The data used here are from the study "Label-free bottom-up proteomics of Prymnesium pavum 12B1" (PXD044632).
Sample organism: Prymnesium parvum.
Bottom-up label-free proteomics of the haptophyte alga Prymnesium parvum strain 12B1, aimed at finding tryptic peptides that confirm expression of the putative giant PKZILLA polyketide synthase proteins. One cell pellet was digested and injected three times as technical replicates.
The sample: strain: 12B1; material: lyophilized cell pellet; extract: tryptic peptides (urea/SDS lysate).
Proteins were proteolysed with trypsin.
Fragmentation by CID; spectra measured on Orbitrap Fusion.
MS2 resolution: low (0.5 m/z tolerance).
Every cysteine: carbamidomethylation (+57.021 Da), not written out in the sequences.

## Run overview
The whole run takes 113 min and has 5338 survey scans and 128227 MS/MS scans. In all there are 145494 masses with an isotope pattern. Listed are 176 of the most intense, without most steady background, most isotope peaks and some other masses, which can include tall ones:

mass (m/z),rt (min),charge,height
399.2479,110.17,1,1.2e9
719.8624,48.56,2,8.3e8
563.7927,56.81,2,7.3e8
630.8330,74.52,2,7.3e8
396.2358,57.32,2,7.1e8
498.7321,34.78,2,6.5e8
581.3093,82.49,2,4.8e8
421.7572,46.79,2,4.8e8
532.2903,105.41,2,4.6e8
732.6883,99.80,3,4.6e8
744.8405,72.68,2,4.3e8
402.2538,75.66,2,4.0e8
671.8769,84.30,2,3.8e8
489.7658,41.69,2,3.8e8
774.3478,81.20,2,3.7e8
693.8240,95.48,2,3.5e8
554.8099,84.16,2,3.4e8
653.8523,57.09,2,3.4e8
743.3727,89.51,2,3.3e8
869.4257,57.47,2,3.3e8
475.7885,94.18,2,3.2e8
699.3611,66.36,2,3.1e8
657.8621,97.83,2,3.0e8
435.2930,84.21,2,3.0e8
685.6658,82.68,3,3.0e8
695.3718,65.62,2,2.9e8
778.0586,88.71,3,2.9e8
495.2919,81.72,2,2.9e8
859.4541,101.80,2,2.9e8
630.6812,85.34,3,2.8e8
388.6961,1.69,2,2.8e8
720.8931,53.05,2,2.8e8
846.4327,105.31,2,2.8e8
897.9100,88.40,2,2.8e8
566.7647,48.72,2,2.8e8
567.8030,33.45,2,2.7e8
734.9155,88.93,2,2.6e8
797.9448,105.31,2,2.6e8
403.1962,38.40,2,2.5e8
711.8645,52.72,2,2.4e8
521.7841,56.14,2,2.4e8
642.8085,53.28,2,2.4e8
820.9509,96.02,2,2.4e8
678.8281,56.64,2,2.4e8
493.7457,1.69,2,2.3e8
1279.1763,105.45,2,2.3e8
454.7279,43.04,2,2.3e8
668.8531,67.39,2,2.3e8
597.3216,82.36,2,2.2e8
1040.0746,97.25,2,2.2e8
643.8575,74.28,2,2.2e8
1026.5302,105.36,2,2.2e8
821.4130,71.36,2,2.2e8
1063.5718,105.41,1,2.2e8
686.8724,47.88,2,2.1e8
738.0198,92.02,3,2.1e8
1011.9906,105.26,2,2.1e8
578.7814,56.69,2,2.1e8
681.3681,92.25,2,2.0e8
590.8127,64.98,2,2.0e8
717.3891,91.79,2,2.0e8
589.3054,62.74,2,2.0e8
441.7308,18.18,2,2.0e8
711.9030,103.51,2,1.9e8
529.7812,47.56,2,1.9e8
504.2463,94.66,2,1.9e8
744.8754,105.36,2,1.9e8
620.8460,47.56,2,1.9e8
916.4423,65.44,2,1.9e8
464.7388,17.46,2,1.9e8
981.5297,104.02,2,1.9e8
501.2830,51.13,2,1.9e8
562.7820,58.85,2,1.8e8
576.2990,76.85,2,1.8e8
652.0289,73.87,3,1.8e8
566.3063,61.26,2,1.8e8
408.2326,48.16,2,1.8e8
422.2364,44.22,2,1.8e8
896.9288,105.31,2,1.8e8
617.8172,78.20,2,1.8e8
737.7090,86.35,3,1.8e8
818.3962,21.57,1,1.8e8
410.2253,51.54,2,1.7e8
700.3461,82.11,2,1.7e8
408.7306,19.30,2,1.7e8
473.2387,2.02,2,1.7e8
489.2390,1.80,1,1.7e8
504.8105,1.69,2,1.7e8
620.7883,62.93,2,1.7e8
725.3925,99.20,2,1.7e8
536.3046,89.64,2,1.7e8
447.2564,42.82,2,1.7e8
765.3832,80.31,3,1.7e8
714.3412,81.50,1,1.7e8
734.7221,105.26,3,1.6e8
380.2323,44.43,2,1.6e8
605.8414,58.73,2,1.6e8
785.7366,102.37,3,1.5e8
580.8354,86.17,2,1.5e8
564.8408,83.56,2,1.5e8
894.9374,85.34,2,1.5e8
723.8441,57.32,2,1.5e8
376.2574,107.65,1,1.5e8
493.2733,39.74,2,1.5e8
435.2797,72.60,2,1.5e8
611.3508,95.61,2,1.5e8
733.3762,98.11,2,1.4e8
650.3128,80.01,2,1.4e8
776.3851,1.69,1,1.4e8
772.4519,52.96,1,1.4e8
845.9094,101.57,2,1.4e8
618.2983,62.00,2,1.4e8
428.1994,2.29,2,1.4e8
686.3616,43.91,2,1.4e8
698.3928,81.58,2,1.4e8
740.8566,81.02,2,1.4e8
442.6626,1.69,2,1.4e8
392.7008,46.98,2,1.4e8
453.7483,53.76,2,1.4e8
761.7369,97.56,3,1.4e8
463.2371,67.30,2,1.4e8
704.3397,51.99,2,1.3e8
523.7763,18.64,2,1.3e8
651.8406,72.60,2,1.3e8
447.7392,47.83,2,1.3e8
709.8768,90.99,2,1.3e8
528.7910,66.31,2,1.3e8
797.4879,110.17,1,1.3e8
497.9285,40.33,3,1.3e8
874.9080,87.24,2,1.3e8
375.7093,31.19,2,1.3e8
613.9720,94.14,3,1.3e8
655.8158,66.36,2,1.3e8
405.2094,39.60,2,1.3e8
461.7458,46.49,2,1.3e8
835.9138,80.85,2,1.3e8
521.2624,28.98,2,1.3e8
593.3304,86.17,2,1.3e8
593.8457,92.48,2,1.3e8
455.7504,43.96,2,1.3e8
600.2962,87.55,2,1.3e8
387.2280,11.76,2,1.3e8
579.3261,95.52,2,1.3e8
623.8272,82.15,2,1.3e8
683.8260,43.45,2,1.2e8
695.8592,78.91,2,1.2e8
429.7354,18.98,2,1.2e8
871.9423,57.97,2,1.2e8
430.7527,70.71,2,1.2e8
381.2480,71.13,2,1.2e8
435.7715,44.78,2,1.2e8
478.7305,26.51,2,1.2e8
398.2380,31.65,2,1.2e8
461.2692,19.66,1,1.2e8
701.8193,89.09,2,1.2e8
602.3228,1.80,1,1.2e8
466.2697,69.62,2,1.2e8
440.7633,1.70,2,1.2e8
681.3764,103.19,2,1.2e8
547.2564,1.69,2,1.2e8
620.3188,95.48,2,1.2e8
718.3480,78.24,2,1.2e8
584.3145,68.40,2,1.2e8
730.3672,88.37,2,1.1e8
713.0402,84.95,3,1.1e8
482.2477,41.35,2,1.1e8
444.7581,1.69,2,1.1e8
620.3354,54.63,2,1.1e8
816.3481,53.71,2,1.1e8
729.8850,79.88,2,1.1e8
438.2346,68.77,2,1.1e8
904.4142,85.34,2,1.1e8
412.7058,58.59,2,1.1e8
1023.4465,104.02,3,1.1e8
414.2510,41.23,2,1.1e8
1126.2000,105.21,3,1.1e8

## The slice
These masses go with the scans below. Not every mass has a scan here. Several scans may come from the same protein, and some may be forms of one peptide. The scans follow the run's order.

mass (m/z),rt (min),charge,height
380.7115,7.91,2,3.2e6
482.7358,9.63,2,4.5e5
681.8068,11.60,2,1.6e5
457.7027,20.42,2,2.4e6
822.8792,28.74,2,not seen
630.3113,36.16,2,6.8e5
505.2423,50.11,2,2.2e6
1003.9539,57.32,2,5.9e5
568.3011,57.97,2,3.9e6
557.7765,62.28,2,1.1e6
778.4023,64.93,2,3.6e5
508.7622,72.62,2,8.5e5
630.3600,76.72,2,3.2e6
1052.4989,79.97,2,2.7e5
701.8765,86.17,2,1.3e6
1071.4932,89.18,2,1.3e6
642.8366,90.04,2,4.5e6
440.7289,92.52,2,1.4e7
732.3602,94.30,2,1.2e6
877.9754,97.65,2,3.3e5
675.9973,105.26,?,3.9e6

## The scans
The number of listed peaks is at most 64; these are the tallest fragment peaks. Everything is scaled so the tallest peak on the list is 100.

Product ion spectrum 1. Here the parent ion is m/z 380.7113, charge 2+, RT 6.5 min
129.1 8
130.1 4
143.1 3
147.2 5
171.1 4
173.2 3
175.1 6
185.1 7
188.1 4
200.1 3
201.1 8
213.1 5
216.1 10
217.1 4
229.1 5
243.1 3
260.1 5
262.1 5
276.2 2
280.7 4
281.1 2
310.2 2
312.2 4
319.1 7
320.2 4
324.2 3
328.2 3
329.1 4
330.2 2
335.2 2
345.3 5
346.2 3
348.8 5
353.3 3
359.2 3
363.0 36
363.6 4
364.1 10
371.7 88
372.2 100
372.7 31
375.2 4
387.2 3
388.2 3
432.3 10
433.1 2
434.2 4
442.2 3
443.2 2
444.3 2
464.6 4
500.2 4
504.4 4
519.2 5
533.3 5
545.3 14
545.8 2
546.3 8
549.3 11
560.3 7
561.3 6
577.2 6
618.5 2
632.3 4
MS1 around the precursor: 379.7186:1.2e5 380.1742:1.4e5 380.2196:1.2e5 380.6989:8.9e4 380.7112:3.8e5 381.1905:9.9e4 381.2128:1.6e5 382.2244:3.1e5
Candidate: unassigned

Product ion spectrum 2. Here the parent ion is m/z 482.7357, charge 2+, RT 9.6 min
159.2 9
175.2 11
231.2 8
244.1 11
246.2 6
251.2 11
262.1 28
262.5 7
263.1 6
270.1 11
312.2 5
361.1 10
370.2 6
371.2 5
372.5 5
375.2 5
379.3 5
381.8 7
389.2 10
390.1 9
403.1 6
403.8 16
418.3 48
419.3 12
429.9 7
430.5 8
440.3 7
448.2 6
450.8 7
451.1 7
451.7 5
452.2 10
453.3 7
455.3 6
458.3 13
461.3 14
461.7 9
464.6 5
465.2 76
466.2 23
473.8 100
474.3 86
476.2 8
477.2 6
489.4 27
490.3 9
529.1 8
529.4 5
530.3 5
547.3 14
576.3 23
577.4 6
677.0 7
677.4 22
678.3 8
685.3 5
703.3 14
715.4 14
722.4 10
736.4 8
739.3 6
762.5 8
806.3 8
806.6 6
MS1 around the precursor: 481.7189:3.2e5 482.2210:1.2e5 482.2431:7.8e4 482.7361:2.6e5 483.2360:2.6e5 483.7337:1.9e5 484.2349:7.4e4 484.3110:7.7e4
Candidate: ASETSAGVSR [0.99]
Source protein: NADPH--hemoprotein reductase (AB1Y20_009915, A0AB34K3F1)
Interpreted peaks:
y1 +R: 175.2
y2 +S: 262.1
y3 +V: 361.1
y4 +G: 418.3
y5 +A: 489.4
y6 +S: 576.3
y7 +T: 677.4
y8++ +E: 403.8
b2 +AS: 159.2
b4 +ET: 389.2
b5 +S: 476.2
b6 +A: 547.3
b8 +GV: 703.3
y2-H2O: 244.1
b3-H2O: 270.1
b5-H2O: 458.3
b8-H2O: 685.3
a5: 448.2
parent-H2O++: 473.8
y4 M+1: 419.3
y5 M+1: 490.3
y6 M+1: 577.4
y7 M+1: 678.3

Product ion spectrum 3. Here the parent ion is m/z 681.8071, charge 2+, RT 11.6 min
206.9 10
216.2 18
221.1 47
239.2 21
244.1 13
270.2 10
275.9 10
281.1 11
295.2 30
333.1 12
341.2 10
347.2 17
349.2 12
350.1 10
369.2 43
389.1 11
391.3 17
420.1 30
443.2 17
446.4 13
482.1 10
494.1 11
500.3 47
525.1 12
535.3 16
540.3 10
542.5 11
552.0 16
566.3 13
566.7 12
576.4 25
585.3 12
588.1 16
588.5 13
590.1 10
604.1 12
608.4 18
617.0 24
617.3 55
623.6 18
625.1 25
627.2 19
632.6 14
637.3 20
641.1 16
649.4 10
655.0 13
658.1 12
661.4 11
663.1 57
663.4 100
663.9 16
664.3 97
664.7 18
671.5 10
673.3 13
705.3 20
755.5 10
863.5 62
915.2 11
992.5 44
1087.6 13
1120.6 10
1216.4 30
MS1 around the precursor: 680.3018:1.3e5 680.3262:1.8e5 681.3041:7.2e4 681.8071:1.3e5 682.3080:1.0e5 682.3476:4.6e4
Candidate: GGQQESAEQTAEK [0.99]
Source protein: Uncharacterized protein (AB1Y20_010691, A0AB34IQ14)
Interpreted peaks:
y3 +AEK: 347.2
y5 +QT: 576.4
y6 +E: 705.3
y8 +SA: 863.5
y9 +E: 992.5
y10 +Q: 1120.6
y11++ +Q: 625.1
b5: 500.3
b11: 1087.6

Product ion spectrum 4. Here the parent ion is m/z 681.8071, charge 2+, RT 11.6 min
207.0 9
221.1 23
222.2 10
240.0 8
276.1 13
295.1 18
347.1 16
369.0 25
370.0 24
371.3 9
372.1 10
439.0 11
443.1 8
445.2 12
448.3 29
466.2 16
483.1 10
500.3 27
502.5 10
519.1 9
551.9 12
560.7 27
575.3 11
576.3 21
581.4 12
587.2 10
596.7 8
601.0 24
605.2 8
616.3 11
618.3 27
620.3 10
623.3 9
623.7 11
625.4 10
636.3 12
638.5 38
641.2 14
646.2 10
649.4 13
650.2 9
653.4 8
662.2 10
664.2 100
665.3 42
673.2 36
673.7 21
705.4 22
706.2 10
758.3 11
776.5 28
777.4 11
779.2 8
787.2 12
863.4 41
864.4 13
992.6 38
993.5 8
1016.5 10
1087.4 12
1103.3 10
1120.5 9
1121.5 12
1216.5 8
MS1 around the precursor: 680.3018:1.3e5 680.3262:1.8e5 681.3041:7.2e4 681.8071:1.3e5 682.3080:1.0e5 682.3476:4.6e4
Same precursor as scan 3 and at about the same time. Recurring here: that scan's b5, b11, y3, y5, y6, y8, y9 and y10.
Candidate: GGQQESAEQTAEK [0.99]
Source protein: Uncharacterized protein (AB1Y20_010691, A0AB34IQ14)
Interpreted peaks:
y2 +EK: 276.1
y3 +A: 347.1
y4 +T: 448.3
y5 +Q: 576.3
y6 +E: 705.4
y7 +A: 776.5
y8 +S: 863.4
y9 +E: 992.6
y10 +Q: 1120.5
y12++ +GQ: 653.4
b4: 371.3
b5 +E: 500.3
b6 +S: 587.2
b8 +AE: 787.2
b10 +QT: 1016.5
b11 +A: 1087.4
b12 +E: 1216.5
b7-NH3: 641.2
parent-H2O++: 673.2
y6 M+1: 706.2
y7 M+1: 777.4
y8 M+1: 864.4
y9 M+1: 993.5

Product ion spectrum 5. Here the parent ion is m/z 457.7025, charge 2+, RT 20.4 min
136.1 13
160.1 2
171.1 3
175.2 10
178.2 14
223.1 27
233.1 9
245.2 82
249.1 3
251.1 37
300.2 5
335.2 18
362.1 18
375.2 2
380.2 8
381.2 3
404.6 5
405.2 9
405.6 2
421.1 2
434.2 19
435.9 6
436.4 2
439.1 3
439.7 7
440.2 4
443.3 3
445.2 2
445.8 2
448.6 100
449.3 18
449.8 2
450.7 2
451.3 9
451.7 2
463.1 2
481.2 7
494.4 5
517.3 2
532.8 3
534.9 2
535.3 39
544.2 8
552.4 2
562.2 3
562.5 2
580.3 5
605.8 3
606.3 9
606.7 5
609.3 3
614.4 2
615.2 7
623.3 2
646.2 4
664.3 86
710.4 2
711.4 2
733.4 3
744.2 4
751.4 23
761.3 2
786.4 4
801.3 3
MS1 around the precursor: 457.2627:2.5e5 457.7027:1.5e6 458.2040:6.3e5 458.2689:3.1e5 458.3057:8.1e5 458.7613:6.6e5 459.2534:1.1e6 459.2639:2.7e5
Candidate: YSETVCR [0.99]
Source protein: Uncharacterized protein (AB1Y20_011563, A0AB34IIF5)
Interpreted peaks:
y1 +R: 175.2
y2 +C: 335.2
y3 +V: 434.2
y4 +T: 535.3
y5 +E: 664.3
y6 +S: 751.4
b2 +YS: 251.1
b3 +E: 380.2
b4 +T: 481.2
b5 +V: 580.3
y4-H2O: 517.3
y5-H2O: 646.2
y6-H2O: 733.4
b2-H2O: 233.1
b3-H2O: 362.1
b5-H2O: 562.2
a2: 223.1
parent-H2O++: 448.6
b3 M+1: 381.2

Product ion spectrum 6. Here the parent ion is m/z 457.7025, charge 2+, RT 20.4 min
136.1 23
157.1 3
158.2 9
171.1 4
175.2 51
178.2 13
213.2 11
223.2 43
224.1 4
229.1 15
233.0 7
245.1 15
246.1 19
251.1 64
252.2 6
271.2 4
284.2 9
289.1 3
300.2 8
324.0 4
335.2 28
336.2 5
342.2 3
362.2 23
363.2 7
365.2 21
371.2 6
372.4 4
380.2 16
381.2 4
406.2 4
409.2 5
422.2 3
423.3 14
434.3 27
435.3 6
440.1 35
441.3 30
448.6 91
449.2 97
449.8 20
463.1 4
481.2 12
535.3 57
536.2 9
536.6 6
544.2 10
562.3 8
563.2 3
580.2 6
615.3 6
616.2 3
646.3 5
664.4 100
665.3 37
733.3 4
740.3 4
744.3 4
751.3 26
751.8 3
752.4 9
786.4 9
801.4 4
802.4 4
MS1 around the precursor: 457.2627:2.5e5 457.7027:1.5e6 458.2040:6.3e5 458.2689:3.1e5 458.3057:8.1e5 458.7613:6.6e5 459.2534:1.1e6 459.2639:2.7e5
Same precursor as scan 5 and at about the same time. The peaks in common include that scan's b4, b5, y1, y2, y3, y4, y5 and y6.
Candidate: YSETVCR [0.99]
Source protein: Uncharacterized protein (AB1Y20_011563, A0AB34IIF5)
Interpreted peaks:
y1 +R: 175.2
y2 +C: 335.2
y3 +V: 434.3
y4 +T: 535.3
y5 +E: 664.4
y6 +S: 751.3
b2 +YS: 251.1
b3 +E: 380.2
b4 +T: 481.2
b5 +V: 580.2
b6 +C: 740.3
y1-H2O: 157.1
y1-NH3: 158.2
y5-H2O: 646.3
y6-H2O: 733.3
b3-H2O: 362.2
b5-H2O: 562.3
a2: 223.2
parent-H2O++: 449.2
b3 M+1: 381.2
y3 M+1: 435.3
y4 M+1: 536.2
b5-H2O M+1: 563.2
y5 M+1: 665.3

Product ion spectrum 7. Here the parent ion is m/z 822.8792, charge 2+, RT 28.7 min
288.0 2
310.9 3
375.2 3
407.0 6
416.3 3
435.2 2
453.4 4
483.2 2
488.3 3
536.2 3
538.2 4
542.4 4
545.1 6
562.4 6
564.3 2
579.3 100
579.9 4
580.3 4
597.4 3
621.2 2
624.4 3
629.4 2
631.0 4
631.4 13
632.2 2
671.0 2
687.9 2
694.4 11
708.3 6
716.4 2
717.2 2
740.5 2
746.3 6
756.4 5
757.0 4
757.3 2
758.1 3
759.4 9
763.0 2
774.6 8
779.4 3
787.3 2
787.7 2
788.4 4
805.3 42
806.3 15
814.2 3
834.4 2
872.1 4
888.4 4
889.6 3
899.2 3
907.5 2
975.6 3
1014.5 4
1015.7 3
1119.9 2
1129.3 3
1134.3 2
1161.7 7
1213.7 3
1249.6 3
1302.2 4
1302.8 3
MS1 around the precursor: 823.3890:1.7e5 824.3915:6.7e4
Candidate: AAGAAAAGESAADPSSGAGR [0.50]
Source protein: HECT-type E3 ubiquitin transferase (AB1Y20_023679, A0AB34JHT8), if the peptide is right
Interpreted peaks:
y7: 631.4
y8 +D: 746.3
y10 +AA: 888.4
b13: 1014.5
y7 M+1: 632.2
y10 M+1: 889.6
b13 M+1: 1015.7

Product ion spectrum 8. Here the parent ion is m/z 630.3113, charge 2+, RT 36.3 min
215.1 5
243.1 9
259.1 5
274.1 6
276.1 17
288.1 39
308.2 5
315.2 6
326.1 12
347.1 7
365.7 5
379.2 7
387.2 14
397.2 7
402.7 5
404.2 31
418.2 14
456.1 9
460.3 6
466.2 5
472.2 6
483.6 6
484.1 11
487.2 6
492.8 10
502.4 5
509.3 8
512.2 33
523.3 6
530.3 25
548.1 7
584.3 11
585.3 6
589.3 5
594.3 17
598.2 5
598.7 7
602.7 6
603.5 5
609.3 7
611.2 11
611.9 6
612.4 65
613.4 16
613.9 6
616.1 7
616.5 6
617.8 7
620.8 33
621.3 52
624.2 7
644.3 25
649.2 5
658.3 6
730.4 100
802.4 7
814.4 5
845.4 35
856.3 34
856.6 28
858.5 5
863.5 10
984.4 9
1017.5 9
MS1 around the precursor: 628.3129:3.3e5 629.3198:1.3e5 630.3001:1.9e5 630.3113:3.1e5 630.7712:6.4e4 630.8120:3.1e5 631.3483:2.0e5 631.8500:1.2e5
Candidate: ELTADPSQGSVR [0.90]
Source protein: NADPH--hemoprotein reductase (AB1Y20_009915, A0AB34K3F1)
Interpreted peaks:
y2 +VR: 274.1
y4 +GS: 418.2
y7 +PSQ: 730.4
y7++: 365.7
y8 +D: 845.4
y10 +TA: 1017.5
y10++: 509.3
b2 +EL: 243.1
b5 +TAD: 530.3
b3-H2O: 326.1
b4-H2O: 397.2
b5-H2O: 512.2
b6-H2O: 609.3
a2: 215.1
a4: 387.2
a8: 814.4
parent-H2O++: 621.3

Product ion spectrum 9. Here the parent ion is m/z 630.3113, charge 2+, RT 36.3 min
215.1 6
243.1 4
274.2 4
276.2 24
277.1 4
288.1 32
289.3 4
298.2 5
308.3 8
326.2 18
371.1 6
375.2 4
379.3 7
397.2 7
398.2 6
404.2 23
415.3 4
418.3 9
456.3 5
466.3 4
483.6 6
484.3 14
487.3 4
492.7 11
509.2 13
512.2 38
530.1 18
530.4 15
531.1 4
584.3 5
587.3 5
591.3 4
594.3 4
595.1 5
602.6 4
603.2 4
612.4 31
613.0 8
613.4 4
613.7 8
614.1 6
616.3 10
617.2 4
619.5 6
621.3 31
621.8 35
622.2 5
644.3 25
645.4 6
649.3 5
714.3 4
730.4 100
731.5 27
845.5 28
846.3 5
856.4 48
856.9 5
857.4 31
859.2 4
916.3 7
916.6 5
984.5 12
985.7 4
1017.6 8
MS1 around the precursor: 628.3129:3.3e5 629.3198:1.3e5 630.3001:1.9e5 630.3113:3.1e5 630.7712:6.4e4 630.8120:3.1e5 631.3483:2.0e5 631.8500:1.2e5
Same precursor as scan 8 and at about the same time. The peaks in common include that scan's b5, y2, y4, y7, y8, y10 and y10++.
Candidate: ELTADPSQGSVR [0.99]
Source protein: NADPH--hemoprotein reductase (AB1Y20_009915, A0AB34K3F1)
Interpreted peaks:
y2 +VR: 274.2
y4 +GS: 418.3
y7 +PSQ: 730.4
y8 +D: 845.5
y9 +A: 916.6
y10 +T: 1017.6
y10++: 509.2
b4: 415.3
b5 +D: 530.4
b7 +PS: 714.3
y6-NH3: 616.3
b3-H2O: 326.2
b4-H2O: 397.2
b5-H2O: 512.2
a2: 215.1
parent-H2O++: 621.8
y6-NH3 M+1: 617.2
y7 M+1: 731.5
y8 M+1: 846.3

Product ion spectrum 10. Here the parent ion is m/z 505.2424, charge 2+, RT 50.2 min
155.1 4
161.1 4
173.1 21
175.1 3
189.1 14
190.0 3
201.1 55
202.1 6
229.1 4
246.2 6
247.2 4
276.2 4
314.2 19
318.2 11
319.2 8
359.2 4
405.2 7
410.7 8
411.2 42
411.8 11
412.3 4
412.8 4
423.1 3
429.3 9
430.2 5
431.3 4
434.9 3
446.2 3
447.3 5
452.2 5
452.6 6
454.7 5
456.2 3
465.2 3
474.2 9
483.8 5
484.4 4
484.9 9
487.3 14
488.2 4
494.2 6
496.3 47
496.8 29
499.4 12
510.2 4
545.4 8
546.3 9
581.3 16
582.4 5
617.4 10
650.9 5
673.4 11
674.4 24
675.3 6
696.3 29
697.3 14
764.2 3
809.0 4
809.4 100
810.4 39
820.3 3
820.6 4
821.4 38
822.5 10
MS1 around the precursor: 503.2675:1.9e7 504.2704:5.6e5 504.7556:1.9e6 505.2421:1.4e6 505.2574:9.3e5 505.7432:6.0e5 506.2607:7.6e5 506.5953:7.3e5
Candidate: AELDASFEK [0.99]
Source protein: Uncharacterized protein (AB1Y20_000244, A0AB34K4V7)
Interpreted peaks:
y2 +EK: 276.2
y4 +SF: 510.2
y5 +A: 581.3
y6 +D: 696.3
y7 +L: 809.4
b2 +AE: 201.1
b3 +L: 314.2
b4 +D: 429.3
b4-H2O: 411.2
a2: 173.1
parent-H2O++: 496.3
y5 M+1: 582.4
y6 M+1: 697.3
y7 M+1: 810.4

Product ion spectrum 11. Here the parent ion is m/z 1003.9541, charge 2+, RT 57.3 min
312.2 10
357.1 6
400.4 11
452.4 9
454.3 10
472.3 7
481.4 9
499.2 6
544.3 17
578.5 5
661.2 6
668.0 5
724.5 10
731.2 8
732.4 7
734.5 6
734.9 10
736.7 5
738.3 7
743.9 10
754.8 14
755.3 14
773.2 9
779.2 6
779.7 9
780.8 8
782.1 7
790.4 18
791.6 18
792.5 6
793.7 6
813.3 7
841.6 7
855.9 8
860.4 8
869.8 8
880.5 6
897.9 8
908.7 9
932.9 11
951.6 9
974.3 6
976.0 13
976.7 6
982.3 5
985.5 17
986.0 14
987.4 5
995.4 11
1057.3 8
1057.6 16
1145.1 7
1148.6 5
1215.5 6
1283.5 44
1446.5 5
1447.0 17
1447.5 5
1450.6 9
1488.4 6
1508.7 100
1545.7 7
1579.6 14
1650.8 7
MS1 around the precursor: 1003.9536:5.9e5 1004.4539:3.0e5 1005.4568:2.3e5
Candidate: ADAVAAPQPEGSGGAM(ox)EAFSK [0.90]
Source protein: Uncharacterized protein (AB1Y20_011563, A0AB34IIF5)
Interpreted peaks:
y4: 452.4
y11: 1057.6
y13 +PE: 1283.5
y15 +PQ: 1508.7
y15++: 754.8
y16 +A: 1579.6
y16++: 790.4
y17 +A: 1650.8
b4: 357.1
b6 +AA: 499.2
b8 +PQ: 724.5
y10-H2O: 982.3
b6-H2O: 481.4
b7-H2O: 578.5
a5: 400.4

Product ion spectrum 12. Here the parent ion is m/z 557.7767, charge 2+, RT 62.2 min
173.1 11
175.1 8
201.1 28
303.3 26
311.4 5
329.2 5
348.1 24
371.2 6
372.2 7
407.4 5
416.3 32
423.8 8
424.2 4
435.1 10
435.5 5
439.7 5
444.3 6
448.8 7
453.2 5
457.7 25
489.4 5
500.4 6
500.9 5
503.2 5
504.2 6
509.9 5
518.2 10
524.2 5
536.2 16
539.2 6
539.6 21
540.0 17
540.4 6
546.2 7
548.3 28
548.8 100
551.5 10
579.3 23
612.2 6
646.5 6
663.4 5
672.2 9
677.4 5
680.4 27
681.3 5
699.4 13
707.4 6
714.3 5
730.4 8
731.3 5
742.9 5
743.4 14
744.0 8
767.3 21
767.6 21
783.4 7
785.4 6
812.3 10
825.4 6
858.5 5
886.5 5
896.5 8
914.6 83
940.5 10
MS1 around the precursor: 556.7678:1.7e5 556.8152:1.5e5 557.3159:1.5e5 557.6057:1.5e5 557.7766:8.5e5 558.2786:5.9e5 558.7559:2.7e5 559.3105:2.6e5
Candidate: AEFSTYIQR [0.99]
Source protein: NADPH--hemoprotein reductase (AB1Y20_009915, A0AB34K3F1)
Interpreted peaks:
y1 +R: 175.1
y2 +Q: 303.3
y3 +I: 416.3
y4 +Y: 579.3
y5 +T: 680.4
y6 +S: 767.3
y7 +F: 914.6
y7++: 457.7
b2 +AE: 201.1
b3 +F: 348.1
b4 +S: 435.1
b5 +T: 536.2
b6 +Y: 699.4
b7 +I: 812.3
b8 +Q: 940.5
y5-NH3: 663.4
y7-H2O: 896.5
b5-H2O: 518.2
a2: 173.1
parent-H2O++: 548.8

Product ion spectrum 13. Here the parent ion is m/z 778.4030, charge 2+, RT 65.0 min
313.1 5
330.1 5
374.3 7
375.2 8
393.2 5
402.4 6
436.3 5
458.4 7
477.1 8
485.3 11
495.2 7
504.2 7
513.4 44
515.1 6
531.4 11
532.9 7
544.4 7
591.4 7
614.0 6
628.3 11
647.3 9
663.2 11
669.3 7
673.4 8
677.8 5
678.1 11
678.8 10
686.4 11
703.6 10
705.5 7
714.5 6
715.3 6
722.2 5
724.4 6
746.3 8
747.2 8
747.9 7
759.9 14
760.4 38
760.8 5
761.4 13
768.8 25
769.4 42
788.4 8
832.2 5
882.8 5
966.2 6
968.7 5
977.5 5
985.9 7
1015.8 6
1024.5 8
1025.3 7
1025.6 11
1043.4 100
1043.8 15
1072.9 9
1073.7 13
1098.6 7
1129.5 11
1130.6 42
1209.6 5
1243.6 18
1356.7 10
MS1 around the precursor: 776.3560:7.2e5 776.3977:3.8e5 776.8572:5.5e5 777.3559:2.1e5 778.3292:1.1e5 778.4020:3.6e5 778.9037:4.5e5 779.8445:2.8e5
Candidate: ALQLSPSADAAEVQR [0.99]
Source protein: Tetratricopeptide repeat protein (AB1Y20_020009, A0AB34JSH7)
Interpreted peaks:
y3 +VQR: 402.4
y4 +E: 531.4
y6 +AA: 673.4
y7 +D: 788.4
y10 +PSA: 1043.4
y11 +S: 1130.6
y12 +L: 1243.6
y13++ +Q: 686.4
b3 +ALQ: 313.1
b5 +LS: 513.4
b11: 1025.6
a5: 485.3
parent-H2O++: 769.4

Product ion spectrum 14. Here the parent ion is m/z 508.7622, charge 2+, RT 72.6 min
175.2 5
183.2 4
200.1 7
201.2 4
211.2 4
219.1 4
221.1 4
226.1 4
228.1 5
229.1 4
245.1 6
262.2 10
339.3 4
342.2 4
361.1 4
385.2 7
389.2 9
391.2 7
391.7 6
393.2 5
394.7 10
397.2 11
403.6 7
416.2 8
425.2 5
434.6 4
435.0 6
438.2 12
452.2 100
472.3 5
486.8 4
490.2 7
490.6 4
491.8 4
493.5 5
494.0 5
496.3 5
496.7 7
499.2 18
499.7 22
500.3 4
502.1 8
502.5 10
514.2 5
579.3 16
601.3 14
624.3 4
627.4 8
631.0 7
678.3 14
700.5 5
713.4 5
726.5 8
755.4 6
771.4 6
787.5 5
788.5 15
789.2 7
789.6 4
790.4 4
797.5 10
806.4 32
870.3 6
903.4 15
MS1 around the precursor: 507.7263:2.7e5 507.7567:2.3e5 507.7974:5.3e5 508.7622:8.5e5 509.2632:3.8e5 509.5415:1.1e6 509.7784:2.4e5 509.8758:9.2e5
Candidate: LPQVWMDK [0.99]
Source protein: Uncharacterized protein (AB1Y20_000244, A0AB34K4V7)
Interpreted peaks:
y2 +DK: 262.2
y3 +M: 393.2
y4 +W: 579.3
y5 +V: 678.3
y6 +Q: 806.4
y7 +P: 903.4
y7++: 452.2
b2 +LP: 211.2
b3 +Q: 339.3
b4 +V: 438.2
b5 +W: 624.3
b6 +M: 755.4
y2-NH3: 245.1
y6-H2O++: 394.7
a2: 183.2
parent-H2O++: 499.7

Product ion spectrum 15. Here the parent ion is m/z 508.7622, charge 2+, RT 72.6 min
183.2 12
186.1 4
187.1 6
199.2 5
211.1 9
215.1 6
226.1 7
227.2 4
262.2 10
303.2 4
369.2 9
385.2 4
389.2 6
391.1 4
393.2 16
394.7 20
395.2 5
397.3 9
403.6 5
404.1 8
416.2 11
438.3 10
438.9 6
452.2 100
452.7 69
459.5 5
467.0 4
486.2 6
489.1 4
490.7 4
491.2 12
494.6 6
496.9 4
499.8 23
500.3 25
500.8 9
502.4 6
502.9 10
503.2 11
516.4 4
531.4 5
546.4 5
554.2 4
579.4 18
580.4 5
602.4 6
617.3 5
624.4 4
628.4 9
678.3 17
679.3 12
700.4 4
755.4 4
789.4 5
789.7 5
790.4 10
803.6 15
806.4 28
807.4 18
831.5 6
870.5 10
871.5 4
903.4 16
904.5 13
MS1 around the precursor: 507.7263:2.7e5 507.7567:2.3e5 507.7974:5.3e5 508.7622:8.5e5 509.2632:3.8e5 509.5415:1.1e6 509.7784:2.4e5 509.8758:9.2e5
The same precursor as scan 14 and at about the same time. The peaks in common include scan 14's b6, y2, y3, y4, y5, y6, y7 and y7++.
Candidate: LPQVWMDK [0.99]
Source protein: Uncharacterized protein (AB1Y20_000244, A0AB34K4V7)
Interpreted peaks:
y2 +DK: 262.2
y3 +M: 393.2
y4 +W: 579.4
y5 +V: 678.3
y6 +Q: 806.4
y7 +P: 903.4
y7++: 452.2
b2 +LP: 211.1
b4 +QV: 438.3
b5 +W: 624.4
b6 +M: 755.4
b7 +D: 870.5
y6-NH3: 789.4
a2: 183.2
parent-H2O++: 499.8
y4 M+1: 580.4
y6 M+1: 807.4
b7 M+1: 871.5

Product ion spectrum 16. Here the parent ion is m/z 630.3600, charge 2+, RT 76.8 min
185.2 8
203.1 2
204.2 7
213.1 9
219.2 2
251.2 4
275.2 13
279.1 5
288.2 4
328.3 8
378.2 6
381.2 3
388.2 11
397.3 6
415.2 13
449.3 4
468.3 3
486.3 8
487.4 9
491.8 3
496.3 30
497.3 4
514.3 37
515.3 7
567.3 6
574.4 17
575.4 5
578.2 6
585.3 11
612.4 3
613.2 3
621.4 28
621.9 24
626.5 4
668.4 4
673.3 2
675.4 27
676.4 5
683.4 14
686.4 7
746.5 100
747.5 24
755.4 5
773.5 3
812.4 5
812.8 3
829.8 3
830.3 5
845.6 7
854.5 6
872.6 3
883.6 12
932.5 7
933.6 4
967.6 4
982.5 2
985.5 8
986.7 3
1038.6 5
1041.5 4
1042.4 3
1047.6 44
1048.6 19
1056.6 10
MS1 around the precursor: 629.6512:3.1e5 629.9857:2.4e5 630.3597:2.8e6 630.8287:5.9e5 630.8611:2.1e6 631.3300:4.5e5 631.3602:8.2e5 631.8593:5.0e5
Candidate: LVDSVATSVLAGK [0.99]
Source protein: Uncharacterized protein (AB1Y20_000244, A0AB34K4V7)
Interpreted peaks:
y2 +GK: 204.2
y3 +A: 275.2
y4 +L: 388.2
y5 +V: 487.4
y6 +S: 574.4
y7 +T: 675.4
y8 +A: 746.5
y9 +V: 845.6
y10 +S: 932.5
y11 +D: 1047.6
b2 +LV: 213.1
b3 +D: 328.3
b4 +S: 415.2
b5 +V: 514.3
b6 +A: 585.3
b7 +T: 686.4
b8 +S: 773.5
b10 +VL: 985.5
b11 +A: 1056.6
b4-H2O: 397.3
b5-H2O: 496.3
b6-H2O: 567.3
b7-H2O: 668.4
b8-H2O: 755.4
b9-H2O: 854.5
b10-H2O: 967.6
b11-H2O: 1038.6
a2: 185.2
a5: 486.3
parent-H2O++: 621.4
b5-H2O M+1: 497.3
b5 M+1: 515.3
y6 M+1: 575.4
y7 M+1: 676.4
y8 M+1: 747.5
y10 M+1: 933.6
b10 M+1: 986.7
y11 M+1: 1048.6

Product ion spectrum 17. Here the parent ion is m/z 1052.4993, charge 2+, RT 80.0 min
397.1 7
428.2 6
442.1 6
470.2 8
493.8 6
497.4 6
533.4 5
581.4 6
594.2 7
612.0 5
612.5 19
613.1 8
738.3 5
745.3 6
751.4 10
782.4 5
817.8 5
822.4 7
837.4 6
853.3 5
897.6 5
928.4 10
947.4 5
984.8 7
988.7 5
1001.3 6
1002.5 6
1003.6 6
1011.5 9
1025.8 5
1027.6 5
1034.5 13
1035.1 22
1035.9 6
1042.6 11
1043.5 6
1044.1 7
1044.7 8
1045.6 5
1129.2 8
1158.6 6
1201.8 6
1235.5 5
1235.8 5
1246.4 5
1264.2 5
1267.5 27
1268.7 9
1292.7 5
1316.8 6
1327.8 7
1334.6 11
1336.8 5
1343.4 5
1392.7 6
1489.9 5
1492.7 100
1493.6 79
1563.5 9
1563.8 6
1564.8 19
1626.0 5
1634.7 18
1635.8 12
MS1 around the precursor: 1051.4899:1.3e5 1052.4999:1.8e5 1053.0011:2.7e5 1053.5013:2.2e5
Candidate: LADAVAAPQPEGSGGAMEAFSK [0.90]
Source protein: Uncharacterized protein (AB1Y20_011563, A0AB34IIF5)
Interpreted peaks:
y5: 581.4
y13: 1267.5
y15 +PQ: 1492.7
y16 +A: 1563.5
y16++: 782.4
y17 +A: 1634.7
y17++: 817.8
b5: 470.2
b7 +AA: 612.5
b9 +PQ: 837.4
b16: 1392.7
y8-H2O: 822.4
b7-H2O: 594.2
a5: 442.1
y15 M+1: 1493.6
y17 M+1: 1635.8

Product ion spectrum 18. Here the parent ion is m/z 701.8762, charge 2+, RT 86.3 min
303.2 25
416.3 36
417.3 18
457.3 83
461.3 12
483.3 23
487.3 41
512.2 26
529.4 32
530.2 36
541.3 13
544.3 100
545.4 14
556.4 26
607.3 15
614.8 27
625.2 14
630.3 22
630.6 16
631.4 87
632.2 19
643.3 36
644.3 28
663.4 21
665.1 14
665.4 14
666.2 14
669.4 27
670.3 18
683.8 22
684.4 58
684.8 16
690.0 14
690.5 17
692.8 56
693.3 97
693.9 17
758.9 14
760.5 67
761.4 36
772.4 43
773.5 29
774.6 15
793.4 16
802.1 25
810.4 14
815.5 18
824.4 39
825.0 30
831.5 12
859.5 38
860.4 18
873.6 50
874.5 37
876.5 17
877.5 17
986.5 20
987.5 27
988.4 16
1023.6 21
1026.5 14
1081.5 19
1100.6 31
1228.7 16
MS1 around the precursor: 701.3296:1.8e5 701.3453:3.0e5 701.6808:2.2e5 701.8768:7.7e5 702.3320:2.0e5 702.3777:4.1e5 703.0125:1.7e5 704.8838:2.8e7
Candidate: SSLELLESGALQR [0.99]
Source protein: Methylenetetrahydrofolate reductase (NAD(P)H) (AB1Y20_012471, A0AB34IIL5)
Interpreted peaks:
y2 +QR: 303.2
y3 +L: 416.3
y4 +A: 487.3
y5 +G: 544.3
y6 +S: 631.4
y7 +E: 760.5
y8 +L: 873.6
y9 +L: 986.5
y11 +LE: 1228.7
b5: 530.2
b6 +L: 643.3
b7 +E: 772.4
b8 +S: 859.5
b10 +GA: 987.5
b11 +L: 1100.6
b5-H2O: 512.2
parent-H2O++: 692.8
y5 M+1: 545.4
y6 M+1: 632.2
y7 M+1: 761.4
b8 M+1: 860.4
b10 M+1: 988.4

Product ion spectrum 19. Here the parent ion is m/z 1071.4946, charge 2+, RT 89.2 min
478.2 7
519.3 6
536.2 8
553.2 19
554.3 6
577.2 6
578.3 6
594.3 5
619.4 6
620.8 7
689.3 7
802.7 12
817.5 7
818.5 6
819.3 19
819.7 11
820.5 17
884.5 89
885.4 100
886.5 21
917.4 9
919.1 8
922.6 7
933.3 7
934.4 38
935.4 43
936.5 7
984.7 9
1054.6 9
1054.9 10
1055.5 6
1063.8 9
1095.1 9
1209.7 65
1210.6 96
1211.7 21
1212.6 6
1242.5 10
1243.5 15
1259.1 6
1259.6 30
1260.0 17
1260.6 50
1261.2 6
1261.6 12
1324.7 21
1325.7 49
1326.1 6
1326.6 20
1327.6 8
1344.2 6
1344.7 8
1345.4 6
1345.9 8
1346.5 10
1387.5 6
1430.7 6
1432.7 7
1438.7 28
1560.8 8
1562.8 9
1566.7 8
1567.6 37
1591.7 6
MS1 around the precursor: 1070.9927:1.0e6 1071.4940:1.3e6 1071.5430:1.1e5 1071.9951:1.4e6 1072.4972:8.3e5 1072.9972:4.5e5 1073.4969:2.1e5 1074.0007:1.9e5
Candidate: no confident match

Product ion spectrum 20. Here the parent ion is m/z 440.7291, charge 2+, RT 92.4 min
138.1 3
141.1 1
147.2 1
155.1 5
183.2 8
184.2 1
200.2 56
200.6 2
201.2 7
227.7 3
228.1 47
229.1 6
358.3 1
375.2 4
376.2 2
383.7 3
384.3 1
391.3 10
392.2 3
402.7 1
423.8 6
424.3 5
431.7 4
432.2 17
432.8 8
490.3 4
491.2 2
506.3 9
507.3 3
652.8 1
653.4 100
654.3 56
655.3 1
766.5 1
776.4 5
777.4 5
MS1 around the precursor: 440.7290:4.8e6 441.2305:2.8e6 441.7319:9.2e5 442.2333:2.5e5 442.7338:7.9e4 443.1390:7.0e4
Candidate: GGIFMEVK [0.55]
Source protein: HECT-type E3 ubiquitin transferase (AB1Y20_023679, A0AB34JHT8), if the peptide is right
Interpreted peaks:
y1 +K: 147.2
y4 +MEV: 506.3
y5 +F: 653.4
y6++ +I: 383.7
b3 +GGI: 228.1
a3: 200.2
parent-H2O++: 431.7
y4 M+1: 507.3
y5 M+1: 654.3

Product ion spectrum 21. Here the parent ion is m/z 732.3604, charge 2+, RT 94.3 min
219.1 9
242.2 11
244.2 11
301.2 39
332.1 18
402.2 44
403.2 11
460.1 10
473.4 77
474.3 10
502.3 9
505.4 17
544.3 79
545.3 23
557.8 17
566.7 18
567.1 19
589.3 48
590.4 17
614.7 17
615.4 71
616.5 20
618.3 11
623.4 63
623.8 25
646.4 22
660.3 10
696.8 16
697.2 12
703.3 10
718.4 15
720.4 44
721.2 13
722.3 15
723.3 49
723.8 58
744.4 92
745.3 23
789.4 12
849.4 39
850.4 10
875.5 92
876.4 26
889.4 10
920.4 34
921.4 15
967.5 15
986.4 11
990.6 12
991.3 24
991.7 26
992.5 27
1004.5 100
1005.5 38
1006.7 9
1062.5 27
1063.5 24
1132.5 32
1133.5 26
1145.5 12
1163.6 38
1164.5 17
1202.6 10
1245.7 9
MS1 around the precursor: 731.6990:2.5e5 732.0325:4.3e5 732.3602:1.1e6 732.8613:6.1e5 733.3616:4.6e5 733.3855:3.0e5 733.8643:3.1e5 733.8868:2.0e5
Candidate: AFLQEMEAAATGPK [0.99]
Source protein: NADPH--hemoprotein reductase (AB1Y20_009915, A0AB34K3F1)
Interpreted peaks:
y2 +PK: 244.2
y3 +G: 301.2
y4 +T: 402.2
y5 +A: 473.4
y6 +A: 544.3
y7 +A: 615.4
y8 +E: 744.4
y9 +M: 875.5
y10 +E: 1004.5
y11 +Q: 1132.5
y11++: 566.7
y12 +L: 1245.7
y12++: 623.4
y13++ +F: 696.8
b2 +AF: 219.1
b3 +L: 332.1
b5 +QE: 589.3
b6 +M: 720.4
b7 +E: 849.4
b8 +A: 920.4
b9 +A: 991.3
b10 +A: 1062.5
b11 +T: 1163.6
b6-NH3: 703.3
b11-H2O: 1145.5
b12-H2O: 1202.6
parent-H2O++: 723.8
y4 M+1: 403.2
y5 M+1: 474.3
y6 M+1: 545.3
b5 M+1: 590.4
y7 M+1: 616.5
b6 M+1: 721.2
y8 M+1: 745.3
b7 M+1: 850.4
y9 M+1: 876.4
b8 M+1: 921.4
y10 M+1: 1005.5
y11 M+1: 1133.5
b11 M+1: 1164.5

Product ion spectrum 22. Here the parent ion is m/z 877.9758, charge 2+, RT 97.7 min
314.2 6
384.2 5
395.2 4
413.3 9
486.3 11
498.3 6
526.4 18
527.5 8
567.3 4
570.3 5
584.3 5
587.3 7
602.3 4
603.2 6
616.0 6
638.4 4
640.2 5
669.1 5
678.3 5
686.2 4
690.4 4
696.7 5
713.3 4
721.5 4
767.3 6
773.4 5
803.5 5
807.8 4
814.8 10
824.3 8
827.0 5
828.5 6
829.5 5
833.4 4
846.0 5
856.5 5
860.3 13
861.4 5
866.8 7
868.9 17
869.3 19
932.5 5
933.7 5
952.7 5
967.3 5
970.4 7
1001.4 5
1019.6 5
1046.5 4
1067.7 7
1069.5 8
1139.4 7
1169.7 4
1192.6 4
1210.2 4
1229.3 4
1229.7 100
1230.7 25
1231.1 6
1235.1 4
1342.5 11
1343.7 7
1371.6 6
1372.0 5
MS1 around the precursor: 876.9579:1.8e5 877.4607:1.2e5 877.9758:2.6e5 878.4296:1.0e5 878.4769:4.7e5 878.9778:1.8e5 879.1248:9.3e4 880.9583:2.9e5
Candidate: EALVLPLSETDTPTLR [0.99]
Source protein: Uncharacterized protein (AB1Y20_013489, A0AB34IFK8)
Interpreted peaks:
y4: 486.3
y5 +T: 587.3
y7 +TD: 803.5
y8 +E: 932.5
y9 +S: 1019.6
y11 +PL: 1229.7
y12 +L: 1342.5
y13++ +V: 721.5
b3 +EAL: 314.2
b4 +V: 413.3
b5 +L: 526.4
b9: 952.7
y5-NH3: 570.3
y9-H2O: 1001.4
b4-H2O: 395.2
a5: 498.3
parent-H2O++: 868.9
b5 M+1: 527.5
y11 M+1: 1230.7
y12 M+1: 1343.7

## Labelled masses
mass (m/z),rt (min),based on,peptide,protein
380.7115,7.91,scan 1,no label,-
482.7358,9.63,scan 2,ASETSAGVSR,NADPH--hemoprotein reductase (A0AB34K3F1)
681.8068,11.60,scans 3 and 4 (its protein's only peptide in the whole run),GGQQESAEQTAEK,Uncharacterized protein (A0AB34IQ14) (rests on one peptide)
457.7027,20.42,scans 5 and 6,YSETVCR,Uncharacterized protein (A0AB34IIF5)
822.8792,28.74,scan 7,AAGAAAAGESAADPSSGAGR (uncertain),"HECT-type E3 ubiquitin transferase (A0AB34JHT8), if the peptide is right"
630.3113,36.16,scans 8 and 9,ELTADPSQGSVR,NADPH--hemoprotein reductase (A0AB34K3F1)
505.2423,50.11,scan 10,AELDASFEK,Uncharacterized protein (A0AB34K4V7)
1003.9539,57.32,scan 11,ADAVAAPQPEGSGGAM(ox)EAFSK,Uncharacterized protein (A0AB34IIF5)
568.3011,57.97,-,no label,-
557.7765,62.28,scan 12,AEFSTYIQR,NADPH--hemoprotein reductase (A0AB34K3F1)
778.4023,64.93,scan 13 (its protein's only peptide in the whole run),ALQLSPSADAAEVQR,Tetratricopeptide repeat protein (A0AB34JSH7) (rests on one peptide)
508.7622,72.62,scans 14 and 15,LPQVWMDK,Uncharacterized protein (A0AB34K4V7)
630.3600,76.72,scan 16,LVDSVATSVLAGK,Uncharacterized protein (A0AB34K4V7)
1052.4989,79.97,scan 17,LADAVAAPQPEGSGGAMEAFSK,Uncharacterized protein (A0AB34IIF5)
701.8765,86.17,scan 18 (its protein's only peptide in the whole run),SSLELLESGALQR,Methylenetetrahydrofolate reductase (NAD(P)H) (A0AB34IIL5) (rests on one peptide)
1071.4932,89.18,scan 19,no label,-
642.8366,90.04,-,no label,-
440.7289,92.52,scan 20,GGIFMEVK (uncertain),"HECT-type E3 ubiquitin transferase (A0AB34JHT8), if the peptide is right"
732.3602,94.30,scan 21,AFLQEMEAAATGPK,NADPH--hemoprotein reductase (A0AB34K3F1)
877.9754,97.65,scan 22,EALVLPLSETDTPTLR,Uncharacterized protein (A0AB34IFK8)
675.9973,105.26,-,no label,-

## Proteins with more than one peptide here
- Scans 2, 8, 9, 12 and 21: 4 peptides of NADPH--hemoprotein reductase (AB1Y20_009915, A0AB34K3F1). These scans cover residues 52-61, 280-291, 406-414 and 529-542 of its 665 residues.
- Scans 5, 6, 11 and 17: 3 peptides of Uncharacterized protein (AB1Y20_011563, A0AB34IIF5). These scans cover residues 67-88 and 332-338 of its 397 residues.
- Scans 10, 14, 15 and 16: 3 peptides of Uncharacterized protein (AB1Y20_000244, A0AB34K4V7). These scans cover residues 58-70, 120-127 and 257-265 of its 518 residues.